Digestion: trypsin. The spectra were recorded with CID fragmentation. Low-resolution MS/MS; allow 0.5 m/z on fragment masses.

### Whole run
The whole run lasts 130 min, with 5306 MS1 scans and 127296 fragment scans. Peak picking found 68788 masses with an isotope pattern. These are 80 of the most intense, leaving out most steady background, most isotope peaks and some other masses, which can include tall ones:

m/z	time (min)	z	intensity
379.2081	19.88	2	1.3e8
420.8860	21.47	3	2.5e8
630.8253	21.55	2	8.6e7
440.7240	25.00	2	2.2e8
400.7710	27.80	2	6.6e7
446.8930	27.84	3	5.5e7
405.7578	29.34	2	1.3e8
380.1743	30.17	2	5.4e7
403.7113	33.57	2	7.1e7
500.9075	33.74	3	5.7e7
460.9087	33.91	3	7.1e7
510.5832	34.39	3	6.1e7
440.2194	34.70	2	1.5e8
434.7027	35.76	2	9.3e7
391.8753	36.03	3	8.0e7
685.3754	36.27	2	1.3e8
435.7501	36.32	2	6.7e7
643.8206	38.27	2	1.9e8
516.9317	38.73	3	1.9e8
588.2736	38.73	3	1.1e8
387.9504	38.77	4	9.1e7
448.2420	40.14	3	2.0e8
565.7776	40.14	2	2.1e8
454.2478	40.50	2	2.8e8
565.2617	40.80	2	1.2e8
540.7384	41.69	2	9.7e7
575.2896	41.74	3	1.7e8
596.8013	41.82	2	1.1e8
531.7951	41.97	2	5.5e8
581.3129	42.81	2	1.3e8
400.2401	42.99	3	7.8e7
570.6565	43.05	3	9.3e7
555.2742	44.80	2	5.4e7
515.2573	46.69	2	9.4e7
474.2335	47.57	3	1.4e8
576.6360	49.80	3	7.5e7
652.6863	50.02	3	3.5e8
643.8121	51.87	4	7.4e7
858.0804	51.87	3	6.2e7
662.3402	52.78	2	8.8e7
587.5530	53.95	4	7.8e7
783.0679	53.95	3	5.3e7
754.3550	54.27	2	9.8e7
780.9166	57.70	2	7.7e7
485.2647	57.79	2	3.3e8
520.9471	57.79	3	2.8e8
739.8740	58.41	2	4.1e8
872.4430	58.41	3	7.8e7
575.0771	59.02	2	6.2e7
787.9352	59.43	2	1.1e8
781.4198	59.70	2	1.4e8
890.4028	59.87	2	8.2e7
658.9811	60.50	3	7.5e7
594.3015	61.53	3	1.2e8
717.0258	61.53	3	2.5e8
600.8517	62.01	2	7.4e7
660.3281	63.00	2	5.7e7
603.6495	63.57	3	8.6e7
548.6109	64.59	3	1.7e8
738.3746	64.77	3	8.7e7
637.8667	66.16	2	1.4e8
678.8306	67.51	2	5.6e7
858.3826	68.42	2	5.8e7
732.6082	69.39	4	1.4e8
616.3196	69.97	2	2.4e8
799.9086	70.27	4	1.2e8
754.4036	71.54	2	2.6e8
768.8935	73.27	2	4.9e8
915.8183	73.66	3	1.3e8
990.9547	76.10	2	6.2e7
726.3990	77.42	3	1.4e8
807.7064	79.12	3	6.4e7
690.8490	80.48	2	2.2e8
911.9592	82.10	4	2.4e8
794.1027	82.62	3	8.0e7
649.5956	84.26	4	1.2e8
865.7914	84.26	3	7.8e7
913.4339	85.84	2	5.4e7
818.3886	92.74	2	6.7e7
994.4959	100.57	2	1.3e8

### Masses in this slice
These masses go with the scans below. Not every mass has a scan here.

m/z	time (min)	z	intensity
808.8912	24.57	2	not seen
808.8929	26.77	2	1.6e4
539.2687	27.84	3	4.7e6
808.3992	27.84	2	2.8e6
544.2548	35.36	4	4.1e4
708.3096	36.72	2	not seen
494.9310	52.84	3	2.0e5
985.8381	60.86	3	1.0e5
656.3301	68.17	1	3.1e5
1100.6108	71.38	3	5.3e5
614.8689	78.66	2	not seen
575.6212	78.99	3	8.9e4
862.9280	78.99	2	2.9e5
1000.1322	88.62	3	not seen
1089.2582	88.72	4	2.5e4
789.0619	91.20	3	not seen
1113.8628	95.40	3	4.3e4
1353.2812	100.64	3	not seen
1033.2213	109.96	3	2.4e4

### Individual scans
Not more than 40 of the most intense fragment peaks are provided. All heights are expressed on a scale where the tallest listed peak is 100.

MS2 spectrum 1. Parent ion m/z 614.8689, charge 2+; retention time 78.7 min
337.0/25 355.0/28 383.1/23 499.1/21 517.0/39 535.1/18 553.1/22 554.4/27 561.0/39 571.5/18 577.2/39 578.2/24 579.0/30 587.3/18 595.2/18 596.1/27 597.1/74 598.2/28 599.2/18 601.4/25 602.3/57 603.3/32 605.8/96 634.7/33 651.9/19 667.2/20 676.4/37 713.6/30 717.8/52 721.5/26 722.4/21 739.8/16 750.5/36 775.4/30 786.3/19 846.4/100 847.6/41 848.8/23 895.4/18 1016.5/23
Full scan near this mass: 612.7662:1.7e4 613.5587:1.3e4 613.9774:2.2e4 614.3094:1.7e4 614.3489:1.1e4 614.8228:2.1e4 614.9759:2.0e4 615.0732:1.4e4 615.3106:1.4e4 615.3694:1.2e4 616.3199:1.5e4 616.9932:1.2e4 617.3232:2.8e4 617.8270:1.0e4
Plausible peptides:
1. PDGIAVVGIFLK, probability 80%
Labelled peaks:
337.0/25 [none] 355.0/28 [a4] 383.1/23 [b4] 499.1/21 [none] 517.0/39 [none] 535.1/18 [b6-H2O] 553.1/22 [b6] 554.4/27 [none] 561.0/39 [none] 571.5/18 [none] 577.2/39 [y5] 578.2/24 [none] 579.0/30 [none] 587.3/18 [none] 595.2/18 [none] 596.1/27 [none] 597.1/74 [none] 598.2/28 [none] 599.2/18 [none] 601.4/25 [none] 602.3/57 [none] 603.3/32 [none] 605.8/96 [prec-H2O^2] 634.7/33 [none] 651.9/19 [none] 667.2/20 [none] 676.4/37 [y6] 713.6/30 [none] 717.8/52 [none] 721.5/26 [none] 722.4/21 [none] 739.8/16 [none] 750.5/36 [none] 775.4/30 [y7] 786.3/19 [none] 846.4/100 [y8] 847.6/41 [y8 iso1] 848.8/23 [none] 895.4/18 [none] 1016.5/23 [y10]

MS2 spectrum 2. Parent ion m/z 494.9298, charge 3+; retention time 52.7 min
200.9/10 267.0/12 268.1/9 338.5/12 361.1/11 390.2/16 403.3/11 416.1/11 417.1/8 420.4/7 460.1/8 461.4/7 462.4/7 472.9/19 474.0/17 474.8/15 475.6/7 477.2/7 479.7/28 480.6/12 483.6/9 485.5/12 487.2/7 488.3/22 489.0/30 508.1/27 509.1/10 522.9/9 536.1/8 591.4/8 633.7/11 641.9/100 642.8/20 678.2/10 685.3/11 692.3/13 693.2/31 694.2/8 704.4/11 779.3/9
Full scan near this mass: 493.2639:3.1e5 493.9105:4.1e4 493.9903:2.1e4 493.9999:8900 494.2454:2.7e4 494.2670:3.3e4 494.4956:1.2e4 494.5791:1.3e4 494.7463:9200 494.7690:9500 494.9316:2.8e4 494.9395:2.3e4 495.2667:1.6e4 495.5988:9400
Plausible peptides:
1. ICKYPVTGLFEGR, probability 99%
Labelled peaks:
200.9/10 [none] 267.0/12 [none] 268.1/9 [none] 338.5/12 [none] 361.1/11 [y3] 390.2/16 [y7^2] 403.3/11 [b7^2] 416.1/11 [none] 417.1/8 [none] 420.4/7 [none] 460.1/8 [none] 461.4/7 [none] 462.4/7 [none] 472.9/19 [none] 474.0/17 [none] 474.8/15 [none] 475.6/7 [none] 477.2/7 [none] 479.7/28 [none] 480.6/12 [none] 483.6/9 [none] 485.5/12 [none] 487.2/7 [none] 488.3/22 [y9^2 or b9^2] 489.0/30 [prec-H2O^3] 508.1/27 [y4 or b4] 509.1/10 [none] 522.9/9 [none] 536.1/8 [none] 591.4/8 [none] 633.7/11 [y11^2] 641.9/100 [none] 642.8/20 [none] 678.2/10 [y6] 685.3/11 [y12^2] 692.3/13 [none] 693.2/31 [none] 694.2/8 [none] 704.4/11 [b6] 779.3/9 [y7]

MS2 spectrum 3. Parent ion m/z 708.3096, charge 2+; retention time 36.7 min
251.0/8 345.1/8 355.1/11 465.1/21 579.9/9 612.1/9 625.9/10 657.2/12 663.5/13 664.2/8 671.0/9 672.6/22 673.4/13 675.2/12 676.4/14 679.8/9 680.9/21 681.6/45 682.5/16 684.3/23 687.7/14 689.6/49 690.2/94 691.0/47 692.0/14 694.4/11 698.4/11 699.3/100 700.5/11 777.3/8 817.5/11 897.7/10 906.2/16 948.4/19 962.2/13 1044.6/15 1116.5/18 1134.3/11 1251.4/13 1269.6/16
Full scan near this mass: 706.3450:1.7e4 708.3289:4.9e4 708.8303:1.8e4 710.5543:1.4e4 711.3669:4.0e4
Plausible peptides:
1. TGNVNSEFSMN[Deamidated]SK, probability 25%
2. TGNVN[Deamidated]SEFSMNSK, probability 5%
Labelled peaks, taking the likeliest candidate:
251.0/8 [none] 345.1/8 [none] 355.1/11 [b4-NH3] 465.1/21 [none] 579.9/9 [none] 612.1/9 [none] 625.9/10 [none] 657.2/12 [none] 663.5/13 [none] 664.2/8 [none] 671.0/9 [none] 672.6/22 [none] 673.4/13 [none] 675.2/12 [none] 676.4/14 [none] 679.8/9 [none] 680.9/21 [none] 681.6/45 [none] 682.5/16 [none] 684.3/23 [b7-H2O] 687.7/14 [none] 689.6/49 [none] 690.2/94 [none] 691.0/47 [none] 692.0/14 [none] 694.4/11 [none] 698.4/11 [none] 699.3/100 [prec-H2O^2] 700.5/11 [none] 777.3/8 [none] 817.5/11 [none] 897.7/10 [none] 906.2/16 [none] 948.4/19 [none] 962.2/13 [none] 1044.6/15 [y9] 1116.5/18 [none] 1134.3/11 [none] 1251.4/13 [b12-H2O] 1269.6/16 [b12]

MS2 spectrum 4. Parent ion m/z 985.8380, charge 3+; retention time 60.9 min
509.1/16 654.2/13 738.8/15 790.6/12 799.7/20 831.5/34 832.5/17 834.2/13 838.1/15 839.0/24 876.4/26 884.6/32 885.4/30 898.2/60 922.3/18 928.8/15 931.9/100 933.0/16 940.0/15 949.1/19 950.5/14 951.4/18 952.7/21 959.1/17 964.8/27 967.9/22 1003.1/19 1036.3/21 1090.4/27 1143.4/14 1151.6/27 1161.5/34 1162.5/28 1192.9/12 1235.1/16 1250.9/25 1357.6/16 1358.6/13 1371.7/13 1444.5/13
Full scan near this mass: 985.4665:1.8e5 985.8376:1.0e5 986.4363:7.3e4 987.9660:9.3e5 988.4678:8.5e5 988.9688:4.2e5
Plausible peptides:
1. RASGAPEAEGPLSC[Carbamidomethyl]QSPVPISPLPTPSPR, probability 60%
Labelled peaks:
509.1/16 [none] 654.2/13 [y6] 738.8/15 [none] 790.6/12 [none] 799.7/20 [b16^2] 831.5/34 [none] 832.5/17 [none] 834.2/13 [none] 838.1/15 [none] 839.0/24 [none] 876.4/26 [none] 884.6/32 [none] 885.4/30 [none] 898.2/60 [b18^2] 922.3/18 [none] 928.8/15 [none] 931.9/100 [none] 933.0/16 [none] 940.0/15 [none] 949.1/19 [none] 950.5/14 [none] 951.4/18 [y9] 952.7/21 [none] 959.1/17 [none] 964.8/27 [none] 967.9/22 [none] 1003.1/19 [b20^2] 1036.3/21 [none] 1090.4/27 [none] 1143.4/14 [none] 1151.6/27 [b23^2] 1161.5/34 [y11] 1162.5/28 [y11 iso1] 1192.9/12 [none] 1235.1/16 [none] 1250.9/25 [b25^2] 1357.6/16 [y13] 1358.6/13 [y13 iso1] 1371.7/13 [none] 1444.5/13 [y14]

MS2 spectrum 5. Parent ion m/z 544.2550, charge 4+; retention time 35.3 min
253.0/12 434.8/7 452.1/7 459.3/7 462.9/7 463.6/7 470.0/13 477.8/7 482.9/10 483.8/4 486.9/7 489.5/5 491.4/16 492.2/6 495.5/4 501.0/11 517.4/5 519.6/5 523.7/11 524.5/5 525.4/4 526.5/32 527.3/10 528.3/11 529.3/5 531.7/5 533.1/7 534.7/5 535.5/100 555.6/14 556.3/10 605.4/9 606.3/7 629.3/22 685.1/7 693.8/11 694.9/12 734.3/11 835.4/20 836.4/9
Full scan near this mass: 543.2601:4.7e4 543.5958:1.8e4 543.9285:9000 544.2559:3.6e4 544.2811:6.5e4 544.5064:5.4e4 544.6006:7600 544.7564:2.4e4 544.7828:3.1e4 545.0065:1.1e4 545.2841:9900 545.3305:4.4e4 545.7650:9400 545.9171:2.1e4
Plausible peptides:
1. KMEGDLNEM[Oxidation]EIQLNHSNR, probability 90%
Labelled peaks:
253.0/12 [none] 434.8/7 [y7^2] 452.1/7 [none] 459.3/7 [b8^2] 462.9/7 [none] 463.6/7 [none] 470.0/13 [none] 477.8/7 [none] 482.9/10 [none] 483.8/4 [none] 486.9/7 [none] 489.5/5 [none] 491.4/16 [y8^2] 492.2/6 [none] 495.5/4 [none] 501.0/11 [y12^3] 517.4/5 [none] 519.6/5 [none] 523.7/11 [b9-H2O^2] 524.5/5 [none] 525.4/4 [none] 526.5/32 [none] 527.3/10 [none] 528.3/11 [none] 529.3/5 [none] 531.7/5 [none] 533.1/7 [none] 534.7/5 [none] 535.5/100 [none] 555.6/14 [y9^2] 556.3/10 [none] 605.4/9 [none] 606.3/7 [none] 629.3/22 [y10^2 or b16^3] 685.1/7 [none] 693.8/11 [y11^2] 694.9/12 [none] 734.3/11 [none] 835.4/20 [none] 836.4/9 [none]

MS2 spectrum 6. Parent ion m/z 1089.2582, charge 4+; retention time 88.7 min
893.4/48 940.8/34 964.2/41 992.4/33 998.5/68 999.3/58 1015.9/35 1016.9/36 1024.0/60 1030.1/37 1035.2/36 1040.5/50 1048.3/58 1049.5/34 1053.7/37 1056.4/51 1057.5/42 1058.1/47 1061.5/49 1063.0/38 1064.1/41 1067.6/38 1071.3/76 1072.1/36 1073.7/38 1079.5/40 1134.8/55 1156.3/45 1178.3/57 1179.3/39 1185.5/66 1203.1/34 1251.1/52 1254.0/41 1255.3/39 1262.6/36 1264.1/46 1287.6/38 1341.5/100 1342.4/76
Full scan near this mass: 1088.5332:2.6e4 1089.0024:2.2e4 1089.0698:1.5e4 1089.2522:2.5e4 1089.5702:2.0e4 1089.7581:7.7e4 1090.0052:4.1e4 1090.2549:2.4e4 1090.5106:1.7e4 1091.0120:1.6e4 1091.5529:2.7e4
Plausible peptides: no peptide assigned

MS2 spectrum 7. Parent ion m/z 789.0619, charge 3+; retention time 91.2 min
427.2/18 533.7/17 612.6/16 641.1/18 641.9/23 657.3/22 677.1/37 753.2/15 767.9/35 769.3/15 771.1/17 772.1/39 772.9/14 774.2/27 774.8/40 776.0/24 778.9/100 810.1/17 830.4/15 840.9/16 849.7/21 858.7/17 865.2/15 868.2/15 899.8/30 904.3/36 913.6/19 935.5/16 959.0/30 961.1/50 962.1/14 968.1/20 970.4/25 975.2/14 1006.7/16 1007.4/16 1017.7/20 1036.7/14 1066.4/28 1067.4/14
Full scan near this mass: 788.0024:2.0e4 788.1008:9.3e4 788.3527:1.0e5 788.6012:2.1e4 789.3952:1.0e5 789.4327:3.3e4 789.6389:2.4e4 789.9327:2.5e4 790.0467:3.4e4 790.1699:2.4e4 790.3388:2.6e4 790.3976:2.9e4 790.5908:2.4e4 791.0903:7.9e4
Plausible peptides:
1. GANALLQCEIAGTGPFEVNWFK, probability 65%
Labelled peaks:
427.2/18 [b5] 533.7/17 [y8^2 or b11-H2O^2] 612.6/16 [none] 641.1/18 [y11^2 or b14-H2O^2] 641.9/23 [none] 657.3/22 [none] 677.1/37 [y12^2] 753.2/15 [b8-H2O] 767.9/35 [none] 769.3/15 [none] 771.1/17 [b8] 772.1/39 [b16^2] 772.9/14 [none] 774.2/27 [none] 774.8/40 [none] 776.0/24 [none] 778.9/100 [none] 810.1/17 [none] 830.4/15 [none] 840.9/16 [none] 849.7/21 [y15^2] 858.7/17 [none] 865.2/15 [none] 868.2/15 [none] 899.8/30 [none] 904.3/36 [none] 913.6/19 [y16^2] 935.5/16 [none] 959.0/30 [none] 961.1/50 [y17-H2O^2] 962.1/14 [none] 968.1/20 [none] 970.4/25 [y17^2] 975.2/14 [none] 1006.7/16 [none] 1007.4/16 [none] 1017.7/20 [none] 1036.7/14 [b20^2] 1066.4/28 [y8] 1067.4/14 [y8 iso1]

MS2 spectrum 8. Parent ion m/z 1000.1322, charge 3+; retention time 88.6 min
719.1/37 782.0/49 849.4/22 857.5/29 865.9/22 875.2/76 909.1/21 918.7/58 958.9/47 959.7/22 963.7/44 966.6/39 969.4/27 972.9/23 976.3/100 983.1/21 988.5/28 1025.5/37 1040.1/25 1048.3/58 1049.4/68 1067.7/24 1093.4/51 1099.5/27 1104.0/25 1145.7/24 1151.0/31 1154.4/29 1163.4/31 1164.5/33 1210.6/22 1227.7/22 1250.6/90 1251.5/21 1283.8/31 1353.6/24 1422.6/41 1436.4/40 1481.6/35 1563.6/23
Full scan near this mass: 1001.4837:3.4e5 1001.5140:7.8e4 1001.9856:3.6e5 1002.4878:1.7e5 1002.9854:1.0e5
Plausible peptides:
1. FKEPPAYGPMCDILWSDPLEDFGNEK, probability 60%
Labelled peaks:
719.1/37 [none] 782.0/49 [b14^2] 849.4/22 [none] 857.5/29 [none] 865.9/22 [b15-H2O^2] 875.2/76 [b15^2] 909.1/21 [none] 918.7/58 [b16^2] 958.9/47 [none] 959.7/22 [none] 963.7/44 [none] 966.6/39 [none] 969.4/27 [b9-H2O] 972.9/23 [none] 976.3/100 [b17^2] 983.1/21 [none] 988.5/28 [none] 1025.5/37 [none] 1040.1/25 [none] 1048.3/58 [y9] 1049.4/68 [none] 1067.7/24 [none] 1093.4/51 [none] 1099.5/27 [none] 1104.0/25 [none] 1145.7/24 [b20^2] 1151.0/31 [none] 1154.4/29 [none] 1163.4/31 [y10] 1164.5/33 [none] 1210.6/22 [none] 1227.7/22 [none] 1250.6/90 [y11] 1251.5/21 [y11 iso1] 1283.8/31 [none] 1353.6/24 [none] 1422.6/41 [none] 1436.4/40 [y12] 1481.6/35 [none] 1563.6/23 [none]

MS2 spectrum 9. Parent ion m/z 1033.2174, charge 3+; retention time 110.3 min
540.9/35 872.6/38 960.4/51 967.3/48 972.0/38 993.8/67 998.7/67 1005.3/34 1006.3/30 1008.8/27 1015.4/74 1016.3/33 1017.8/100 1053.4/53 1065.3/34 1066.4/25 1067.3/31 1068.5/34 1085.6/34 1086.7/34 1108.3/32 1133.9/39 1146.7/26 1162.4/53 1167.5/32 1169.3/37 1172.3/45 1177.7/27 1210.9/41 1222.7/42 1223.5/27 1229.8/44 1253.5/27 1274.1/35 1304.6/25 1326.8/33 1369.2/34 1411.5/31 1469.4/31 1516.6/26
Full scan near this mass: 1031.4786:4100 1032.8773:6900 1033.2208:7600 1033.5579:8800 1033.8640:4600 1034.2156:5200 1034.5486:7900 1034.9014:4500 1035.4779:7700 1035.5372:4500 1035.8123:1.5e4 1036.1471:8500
Plausible peptides:
1. ILRVAPPFVVVYLIYTWGN[Deamidated]QEFEQSK, probability 20%
2. ILRVAPPFVVVYLIYTWGNQ[Deamidated]EFEQSK, probability 15%
3. ILRVAPPFVVVYLIYTWGNQEFEQ[Deamidated]SK, probability 15%
Labelled peaks, taking the likeliest candidate:
540.9/35 [none] 872.6/38 [y14^2 or b15^2] 960.4/51 [none] 967.3/48 [none] 972.0/38 [none] 993.8/67 [b9] 998.7/67 [none] 1005.3/34 [none] 1006.3/30 [none] 1008.8/27 [none] 1015.4/74 [none] 1016.3/33 [none] 1017.8/100 [none] 1053.4/53 [y17^2] 1065.3/34 [none] 1066.4/25 [none] 1067.3/31 [y9] 1068.5/34 [none] 1085.6/34 [none] 1086.7/34 [none] 1108.3/32 [none] 1133.9/39 [none] 1146.7/26 [none] 1162.4/53 [none] 1167.5/32 [none] 1169.3/37 [none] 1172.3/45 [none] 1177.7/27 [none] 1210.9/41 [none] 1222.7/42 [none] 1223.5/27 [none] 1229.8/44 [none] 1253.5/27 [y10] 1274.1/35 [none] 1304.6/25 [b22^2] 1326.8/33 [none] 1369.2/34 [b23^2] 1411.5/31 [none] 1469.4/31 [none] 1516.6/26 [none]

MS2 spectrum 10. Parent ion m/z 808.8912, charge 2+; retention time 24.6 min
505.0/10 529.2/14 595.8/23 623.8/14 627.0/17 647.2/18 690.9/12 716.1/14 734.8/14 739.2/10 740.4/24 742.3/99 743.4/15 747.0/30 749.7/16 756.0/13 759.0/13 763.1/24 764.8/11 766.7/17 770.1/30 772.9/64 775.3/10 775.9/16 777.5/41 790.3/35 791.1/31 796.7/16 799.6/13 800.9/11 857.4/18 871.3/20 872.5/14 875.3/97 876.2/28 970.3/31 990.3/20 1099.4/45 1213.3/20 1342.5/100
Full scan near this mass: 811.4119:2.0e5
Plausible peptides:
1. VRELEN[Deamidated]EVENEQK, probability 99%
Labelled peaks:
505.0/10 [none] 529.2/14 [none] 595.8/23 [none] 623.8/14 [none] 627.0/17 [none] 647.2/18 [y5] 690.9/12 [none] 716.1/14 [none] 734.8/14 [none] 739.2/10 [none] 740.4/24 [none] 742.3/99 [b6] 743.4/15 [b6 iso1] 747.0/30 [none] 749.7/16 [none] 756.0/13 [none] 759.0/13 [none] 763.1/24 [none] 764.8/11 [none] 766.7/17 [none] 770.1/30 [none] 772.9/64 [none] 775.3/10 [none] 775.9/16 [none] 777.5/41 [none] 790.3/35 [none] 791.1/31 [none] 796.7/16 [none] 799.6/13 [prec-H2O^2] 800.9/11 [none] 857.4/18 [none] 871.3/20 [b7] 872.5/14 [none] 875.3/97 [y7] 876.2/28 [y7 iso1] 970.3/31 [b8] 990.3/20 [y8] 1099.4/45 [b9] 1213.3/20 [b10] 1342.5/100 [b11]

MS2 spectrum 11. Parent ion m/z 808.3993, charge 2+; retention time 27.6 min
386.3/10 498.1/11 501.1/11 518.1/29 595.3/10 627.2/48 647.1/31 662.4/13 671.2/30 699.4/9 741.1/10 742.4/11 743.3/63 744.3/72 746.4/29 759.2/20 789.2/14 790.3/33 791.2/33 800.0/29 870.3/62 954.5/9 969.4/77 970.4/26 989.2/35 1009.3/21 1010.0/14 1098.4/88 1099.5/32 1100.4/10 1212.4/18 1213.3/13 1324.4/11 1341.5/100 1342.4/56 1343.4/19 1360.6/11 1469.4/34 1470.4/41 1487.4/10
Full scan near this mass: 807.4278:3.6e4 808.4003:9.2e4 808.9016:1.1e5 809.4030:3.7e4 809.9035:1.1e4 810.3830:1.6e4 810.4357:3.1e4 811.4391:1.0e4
Plausible peptides:
1. VRELENEVENEQK, probability 99%
Labelled peaks:
386.3/10 [none] 498.1/11 [b4] 501.1/11 [y4-NH3] 518.1/29 [y4] 595.3/10 [none] 627.2/48 [b5] 647.1/31 [y5] 662.4/13 [none] 671.2/30 [b11^2] 699.4/9 [none] 741.1/10 [b6] 742.4/11 [none] 743.3/63 [none] 744.3/72 [none] 746.4/29 [none] 759.2/20 [y12^2] 789.2/14 [none] 790.3/33 [none] 791.2/33 [none] 800.0/29 [prec-NH3^2] 870.3/62 [b7] 954.5/9 [none] 969.4/77 [b8] 970.4/26 [b8 iso1] 989.2/35 [y8] 1009.3/21 [none] 1010.0/14 [none] 1098.4/88 [b9] 1099.5/32 [b9 iso1] 1100.4/10 [none] 1212.4/18 [b10] 1213.3/13 [b10 iso1] 1324.4/11 [b11-NH3] 1341.5/100 [b11] 1342.4/56 [b11 iso1] 1343.4/19 [none] 1360.6/11 [y11] 1469.4/34 [b12] 1470.4/41 [none] 1487.4/10 [none]

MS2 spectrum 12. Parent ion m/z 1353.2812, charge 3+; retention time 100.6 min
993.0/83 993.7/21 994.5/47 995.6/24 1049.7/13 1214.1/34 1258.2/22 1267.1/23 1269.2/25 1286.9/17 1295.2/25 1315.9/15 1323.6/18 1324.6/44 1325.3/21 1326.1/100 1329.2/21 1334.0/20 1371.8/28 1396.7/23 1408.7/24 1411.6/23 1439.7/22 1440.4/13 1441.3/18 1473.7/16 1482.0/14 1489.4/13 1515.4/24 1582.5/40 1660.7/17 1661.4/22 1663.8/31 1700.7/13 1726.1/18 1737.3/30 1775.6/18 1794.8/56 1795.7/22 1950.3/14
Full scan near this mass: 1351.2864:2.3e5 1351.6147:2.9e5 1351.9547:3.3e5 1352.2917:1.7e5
Plausible peptides:
1. LNEIDFYEAFMEEPMTIPDKPNSEEEIVSFVEEH, probability 90%
Labelled peaks:
993.0/83 [y17^2] 993.7/21 [none] 994.5/47 [none] 995.6/24 [none] 1049.7/13 [y18^2] 1214.1/34 [y21^2] 1258.2/22 [none] 1267.1/23 [none] 1269.2/25 [none] 1286.9/17 [none] 1295.2/25 [none] 1315.9/15 [y33^3] 1323.6/18 [none] 1324.6/44 [none] 1325.3/21 [none] 1326.1/100 [none] 1329.2/21 [none] 1334.0/20 [none] 1371.8/28 [none] 1396.7/23 [none] 1408.7/24 [y24^2] 1411.6/23 [none] 1439.7/22 [none] 1440.4/13 [none] 1441.3/18 [none] 1473.7/16 [none] 1482.0/14 [none] 1489.4/13 [none] 1515.4/24 [none] 1582.5/40 [y27^2] 1660.7/17 [none] 1661.4/22 [none] 1663.8/31 [y28^2] 1700.7/13 [a14] 1726.1/18 [none] 1737.3/30 [y29^2] 1775.6/18 [none] 1794.8/56 [y30^2] 1795.7/22 [none] 1950.3/14 [none]

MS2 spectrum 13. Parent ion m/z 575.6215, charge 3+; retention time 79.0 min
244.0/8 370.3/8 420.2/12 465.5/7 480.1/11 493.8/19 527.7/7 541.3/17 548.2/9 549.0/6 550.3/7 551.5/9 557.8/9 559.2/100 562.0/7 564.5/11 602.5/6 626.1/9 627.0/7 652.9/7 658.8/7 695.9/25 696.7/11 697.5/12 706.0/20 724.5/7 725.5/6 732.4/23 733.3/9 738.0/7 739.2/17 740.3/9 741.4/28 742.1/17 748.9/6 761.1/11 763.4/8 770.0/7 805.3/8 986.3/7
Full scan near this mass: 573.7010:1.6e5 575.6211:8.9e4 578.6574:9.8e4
Plausible peptides:
1. GWAPTLIGYSMQGLCK, probability 90%
Labelled peaks:
244.0/8 [b2] 370.3/8 [none] 420.2/12 [y4] 465.5/7 [y8^2] 480.1/11 [b9^2] 493.8/19 [y9^2] 527.7/7 [none] 541.3/17 [y10-H2O^2] 548.2/9 [y5] 549.0/6 [none] 550.3/7 [y10^2] 551.5/9 [none] 557.8/9 [none] 559.2/100 [none] 562.0/7 [none] 564.5/11 [none] 602.5/6 [none] 626.1/9 [b6] 627.0/7 [none] 652.9/7 [none] 658.8/7 [none] 695.9/25 [none] 696.7/11 [none] 697.5/12 [none] 706.0/20 [y13^2] 724.5/7 [none] 725.5/6 [none] 732.4/23 [y14-H2O^2] 733.3/9 [none] 738.0/7 [none] 739.2/17 [b7] 740.3/9 [b7 iso1] 741.4/28 [y14^2] 742.1/17 [none] 748.9/6 [none] 761.1/11 [none] 763.4/8 [none] 770.0/7 [none] 805.3/8 [none] 986.3/7 [y9]

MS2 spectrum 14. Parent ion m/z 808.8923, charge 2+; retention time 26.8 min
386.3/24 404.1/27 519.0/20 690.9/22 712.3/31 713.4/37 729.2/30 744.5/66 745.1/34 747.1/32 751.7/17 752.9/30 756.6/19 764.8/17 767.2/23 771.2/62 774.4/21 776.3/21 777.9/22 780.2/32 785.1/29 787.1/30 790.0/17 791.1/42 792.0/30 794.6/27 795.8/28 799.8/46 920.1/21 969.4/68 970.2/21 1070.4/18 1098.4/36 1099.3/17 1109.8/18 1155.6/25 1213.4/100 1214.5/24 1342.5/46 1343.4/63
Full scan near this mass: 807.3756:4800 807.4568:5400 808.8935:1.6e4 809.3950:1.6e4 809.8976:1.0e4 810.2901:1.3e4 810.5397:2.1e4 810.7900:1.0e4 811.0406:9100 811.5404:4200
Plausible peptides:
1. VRELENEVEN[Deamidated]EQK, probability 45%
Labelled peaks:
386.3/24 [none] 404.1/27 [y3] 519.0/20 [y4] 690.9/22 [none] 712.3/31 [none] 713.4/37 [none] 729.2/30 [y6-H2O] 744.5/66 [none] 745.1/34 [none] 747.1/32 [y6] 751.7/17 [none] 752.9/30 [none] 756.6/19 [none] 764.8/17 [none] 767.2/23 [none] 771.2/62 [none] 774.4/21 [none] 776.3/21 [none] 777.9/22 [none] 780.2/32 [none] 785.1/29 [none] 787.1/30 [none] 790.0/17 [none] 791.1/42 [none] 792.0/30 [none] 794.6/27 [none] 795.8/28 [none] 799.8/46 [prec-H2O^2] 920.1/21 [none] 969.4/68 [b8] 970.2/21 [b8 iso1] 1070.4/18 [none] 1098.4/36 [b9] 1099.3/17 [b9 iso1] 1109.8/18 [none] 1155.6/25 [none] 1213.4/100 [b10] 1214.5/24 [none] 1342.5/46 [b11] 1343.4/63 [none]

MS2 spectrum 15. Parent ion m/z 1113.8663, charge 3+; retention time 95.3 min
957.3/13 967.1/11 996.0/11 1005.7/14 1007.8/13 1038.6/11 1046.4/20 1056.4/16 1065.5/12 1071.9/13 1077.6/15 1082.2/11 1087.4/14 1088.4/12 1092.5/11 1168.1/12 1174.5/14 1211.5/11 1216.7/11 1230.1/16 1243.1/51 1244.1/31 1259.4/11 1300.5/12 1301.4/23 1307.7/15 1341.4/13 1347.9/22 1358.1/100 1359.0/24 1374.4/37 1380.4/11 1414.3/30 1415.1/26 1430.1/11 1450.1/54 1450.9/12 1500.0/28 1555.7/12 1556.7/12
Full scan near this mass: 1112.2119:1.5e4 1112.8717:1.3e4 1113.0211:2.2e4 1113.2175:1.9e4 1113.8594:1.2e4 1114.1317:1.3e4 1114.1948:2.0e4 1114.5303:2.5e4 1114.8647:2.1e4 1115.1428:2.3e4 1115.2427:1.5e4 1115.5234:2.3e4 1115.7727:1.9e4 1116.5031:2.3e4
Plausible peptides:
1. VEIVAINDPFIDLNYMVYM[Oxidation]FQYDSTHGK picked at isotope +1, probability 80%
2. VEIVAIN[Deamidated]DPFIDLNYMVYM[Oxidation]FQYDSTHGK, probability 5%
Labelled peaks, taking the likeliest candidate:
957.3/13 [none] 967.1/11 [none] 996.0/11 [none] 1005.7/14 [none] 1007.8/13 [none] 1038.6/11 [none] 1046.4/20 [none] 1056.4/16 [none] 1065.5/12 [none] 1071.9/13 [none] 1077.6/15 [none] 1082.2/11 [none] 1087.4/14 [none] 1088.4/12 [none] 1092.5/11 [none] 1168.1/12 [none] 1174.5/14 [none] 1211.5/11 [y10-H2O or b11] 1216.7/11 [none] 1230.1/16 [none] 1243.1/51 [y20^2] 1244.1/31 [none] 1259.4/11 [none] 1300.5/12 [y21^2] 1301.4/23 [none] 1307.7/15 [none] 1341.4/13 [none] 1347.9/22 [none] 1358.1/100 [none] 1359.0/24 [none] 1374.4/37 [none] 1380.4/11 [none] 1414.3/30 [y23^2] 1415.1/26 [none] 1430.1/11 [none] 1450.1/54 [y24^2] 1450.9/12 [none] 1500.0/28 [b25^2] 1555.7/12 [y26^2] 1556.7/12 [none]

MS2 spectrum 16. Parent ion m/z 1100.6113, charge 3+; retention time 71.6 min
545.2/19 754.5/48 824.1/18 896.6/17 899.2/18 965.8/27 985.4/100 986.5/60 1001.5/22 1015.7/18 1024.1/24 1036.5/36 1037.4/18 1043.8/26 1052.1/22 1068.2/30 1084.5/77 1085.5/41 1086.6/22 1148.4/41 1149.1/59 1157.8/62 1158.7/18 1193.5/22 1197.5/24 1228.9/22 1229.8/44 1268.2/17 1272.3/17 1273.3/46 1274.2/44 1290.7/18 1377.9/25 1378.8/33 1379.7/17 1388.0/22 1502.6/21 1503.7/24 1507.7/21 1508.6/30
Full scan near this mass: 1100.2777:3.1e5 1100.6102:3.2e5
Plausible peptides:
1. SVPAVTSLSPPKAPVAPSN[Deamidated]EATIVPTEIPTSLK, probability 40%
2. SVPAVTSLSPPKAPVAPSNEATIVPTEIPTSLK picked at isotope +1, probability 35%
Labelled peaks, taking the likeliest candidate:
545.2/19 [y5] 754.5/48 [none] 824.1/18 [none] 896.6/17 [none] 899.2/18 [y17^2] 965.8/27 [b20^2] 985.4/100 [y9] 986.5/60 [y9 iso1] 1001.5/22 [b21^2] 1015.7/18 [none] 1024.1/24 [y20-H2O^2] 1036.5/36 [b11] 1037.4/18 [b11 iso1] 1043.8/26 [none] 1052.1/22 [b22^2] 1068.2/30 [y21^2] 1084.5/77 [y10] 1085.5/41 [y10 iso1] 1086.6/22 [none] 1148.4/41 [none] 1149.1/59 [b24-H2O^2] 1157.8/62 [b24^2] 1158.7/18 [none] 1193.5/22 [none] 1197.5/24 [y11 or b25-H2O^2] 1228.9/22 [none] 1229.8/44 [y24^2] 1268.2/17 [none] 1272.3/17 [none] 1273.3/46 [y25^2] 1274.2/44 [none] 1290.7/18 [none] 1377.9/25 [none] 1378.8/33 [none] 1379.7/17 [none] 1388.0/22 [none] 1502.6/21 [b16] 1503.7/24 [b16 iso1] 1507.7/21 [none] 1508.6/30 [y30^2]

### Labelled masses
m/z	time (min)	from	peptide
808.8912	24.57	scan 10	VRELEN[Deamidated]EVENEQK
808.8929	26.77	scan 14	VRELENEVEN[Deamidated]EQK (only a guess)
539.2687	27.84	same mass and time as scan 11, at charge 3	VRELENEVENEQK
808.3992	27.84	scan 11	VRELENEVENEQK
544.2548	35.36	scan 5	KMEGDLNEM[Oxidation]EIQLNHSNR
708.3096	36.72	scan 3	TGNVNSEFSMN[Deamidated]SK (only a guess)
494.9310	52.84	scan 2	ICKYPVTGLFEGR
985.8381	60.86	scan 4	RASGAPEAEGPLSC[Carbamidomethyl]QSPVPISPLPTPSPR (uncertain)
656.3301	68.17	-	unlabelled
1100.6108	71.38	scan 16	SVPAVTSLSPPKAPVAPSN[Deamidated]EATIVPTEIPTSLK (only a guess)
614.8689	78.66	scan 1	PDGIAVVGIFLK (uncertain)
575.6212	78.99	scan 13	GWAPTLIGYSMQGLCK
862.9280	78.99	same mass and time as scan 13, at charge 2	GWAPTLIGYSMQGLCK
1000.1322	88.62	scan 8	FKEPPAYGPMCDILWSDPLEDFGNEK (uncertain)
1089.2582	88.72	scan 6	unlabelled
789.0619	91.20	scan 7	GANALLQCEIAGTGPFEVNWFK (uncertain)
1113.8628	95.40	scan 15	VEIVAINDPFIDLNYMVYM[Oxidation]FQYDSTHGK picked at isotope +1 (modification uncertain)
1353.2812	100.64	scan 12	LNEIDFYEAFMEEPMTIPDKPNSEEEIVSFVEEH
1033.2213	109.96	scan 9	ILRVAPPFVVVYLIYTWGN[Deamidated]QEFEQSK (only a guess)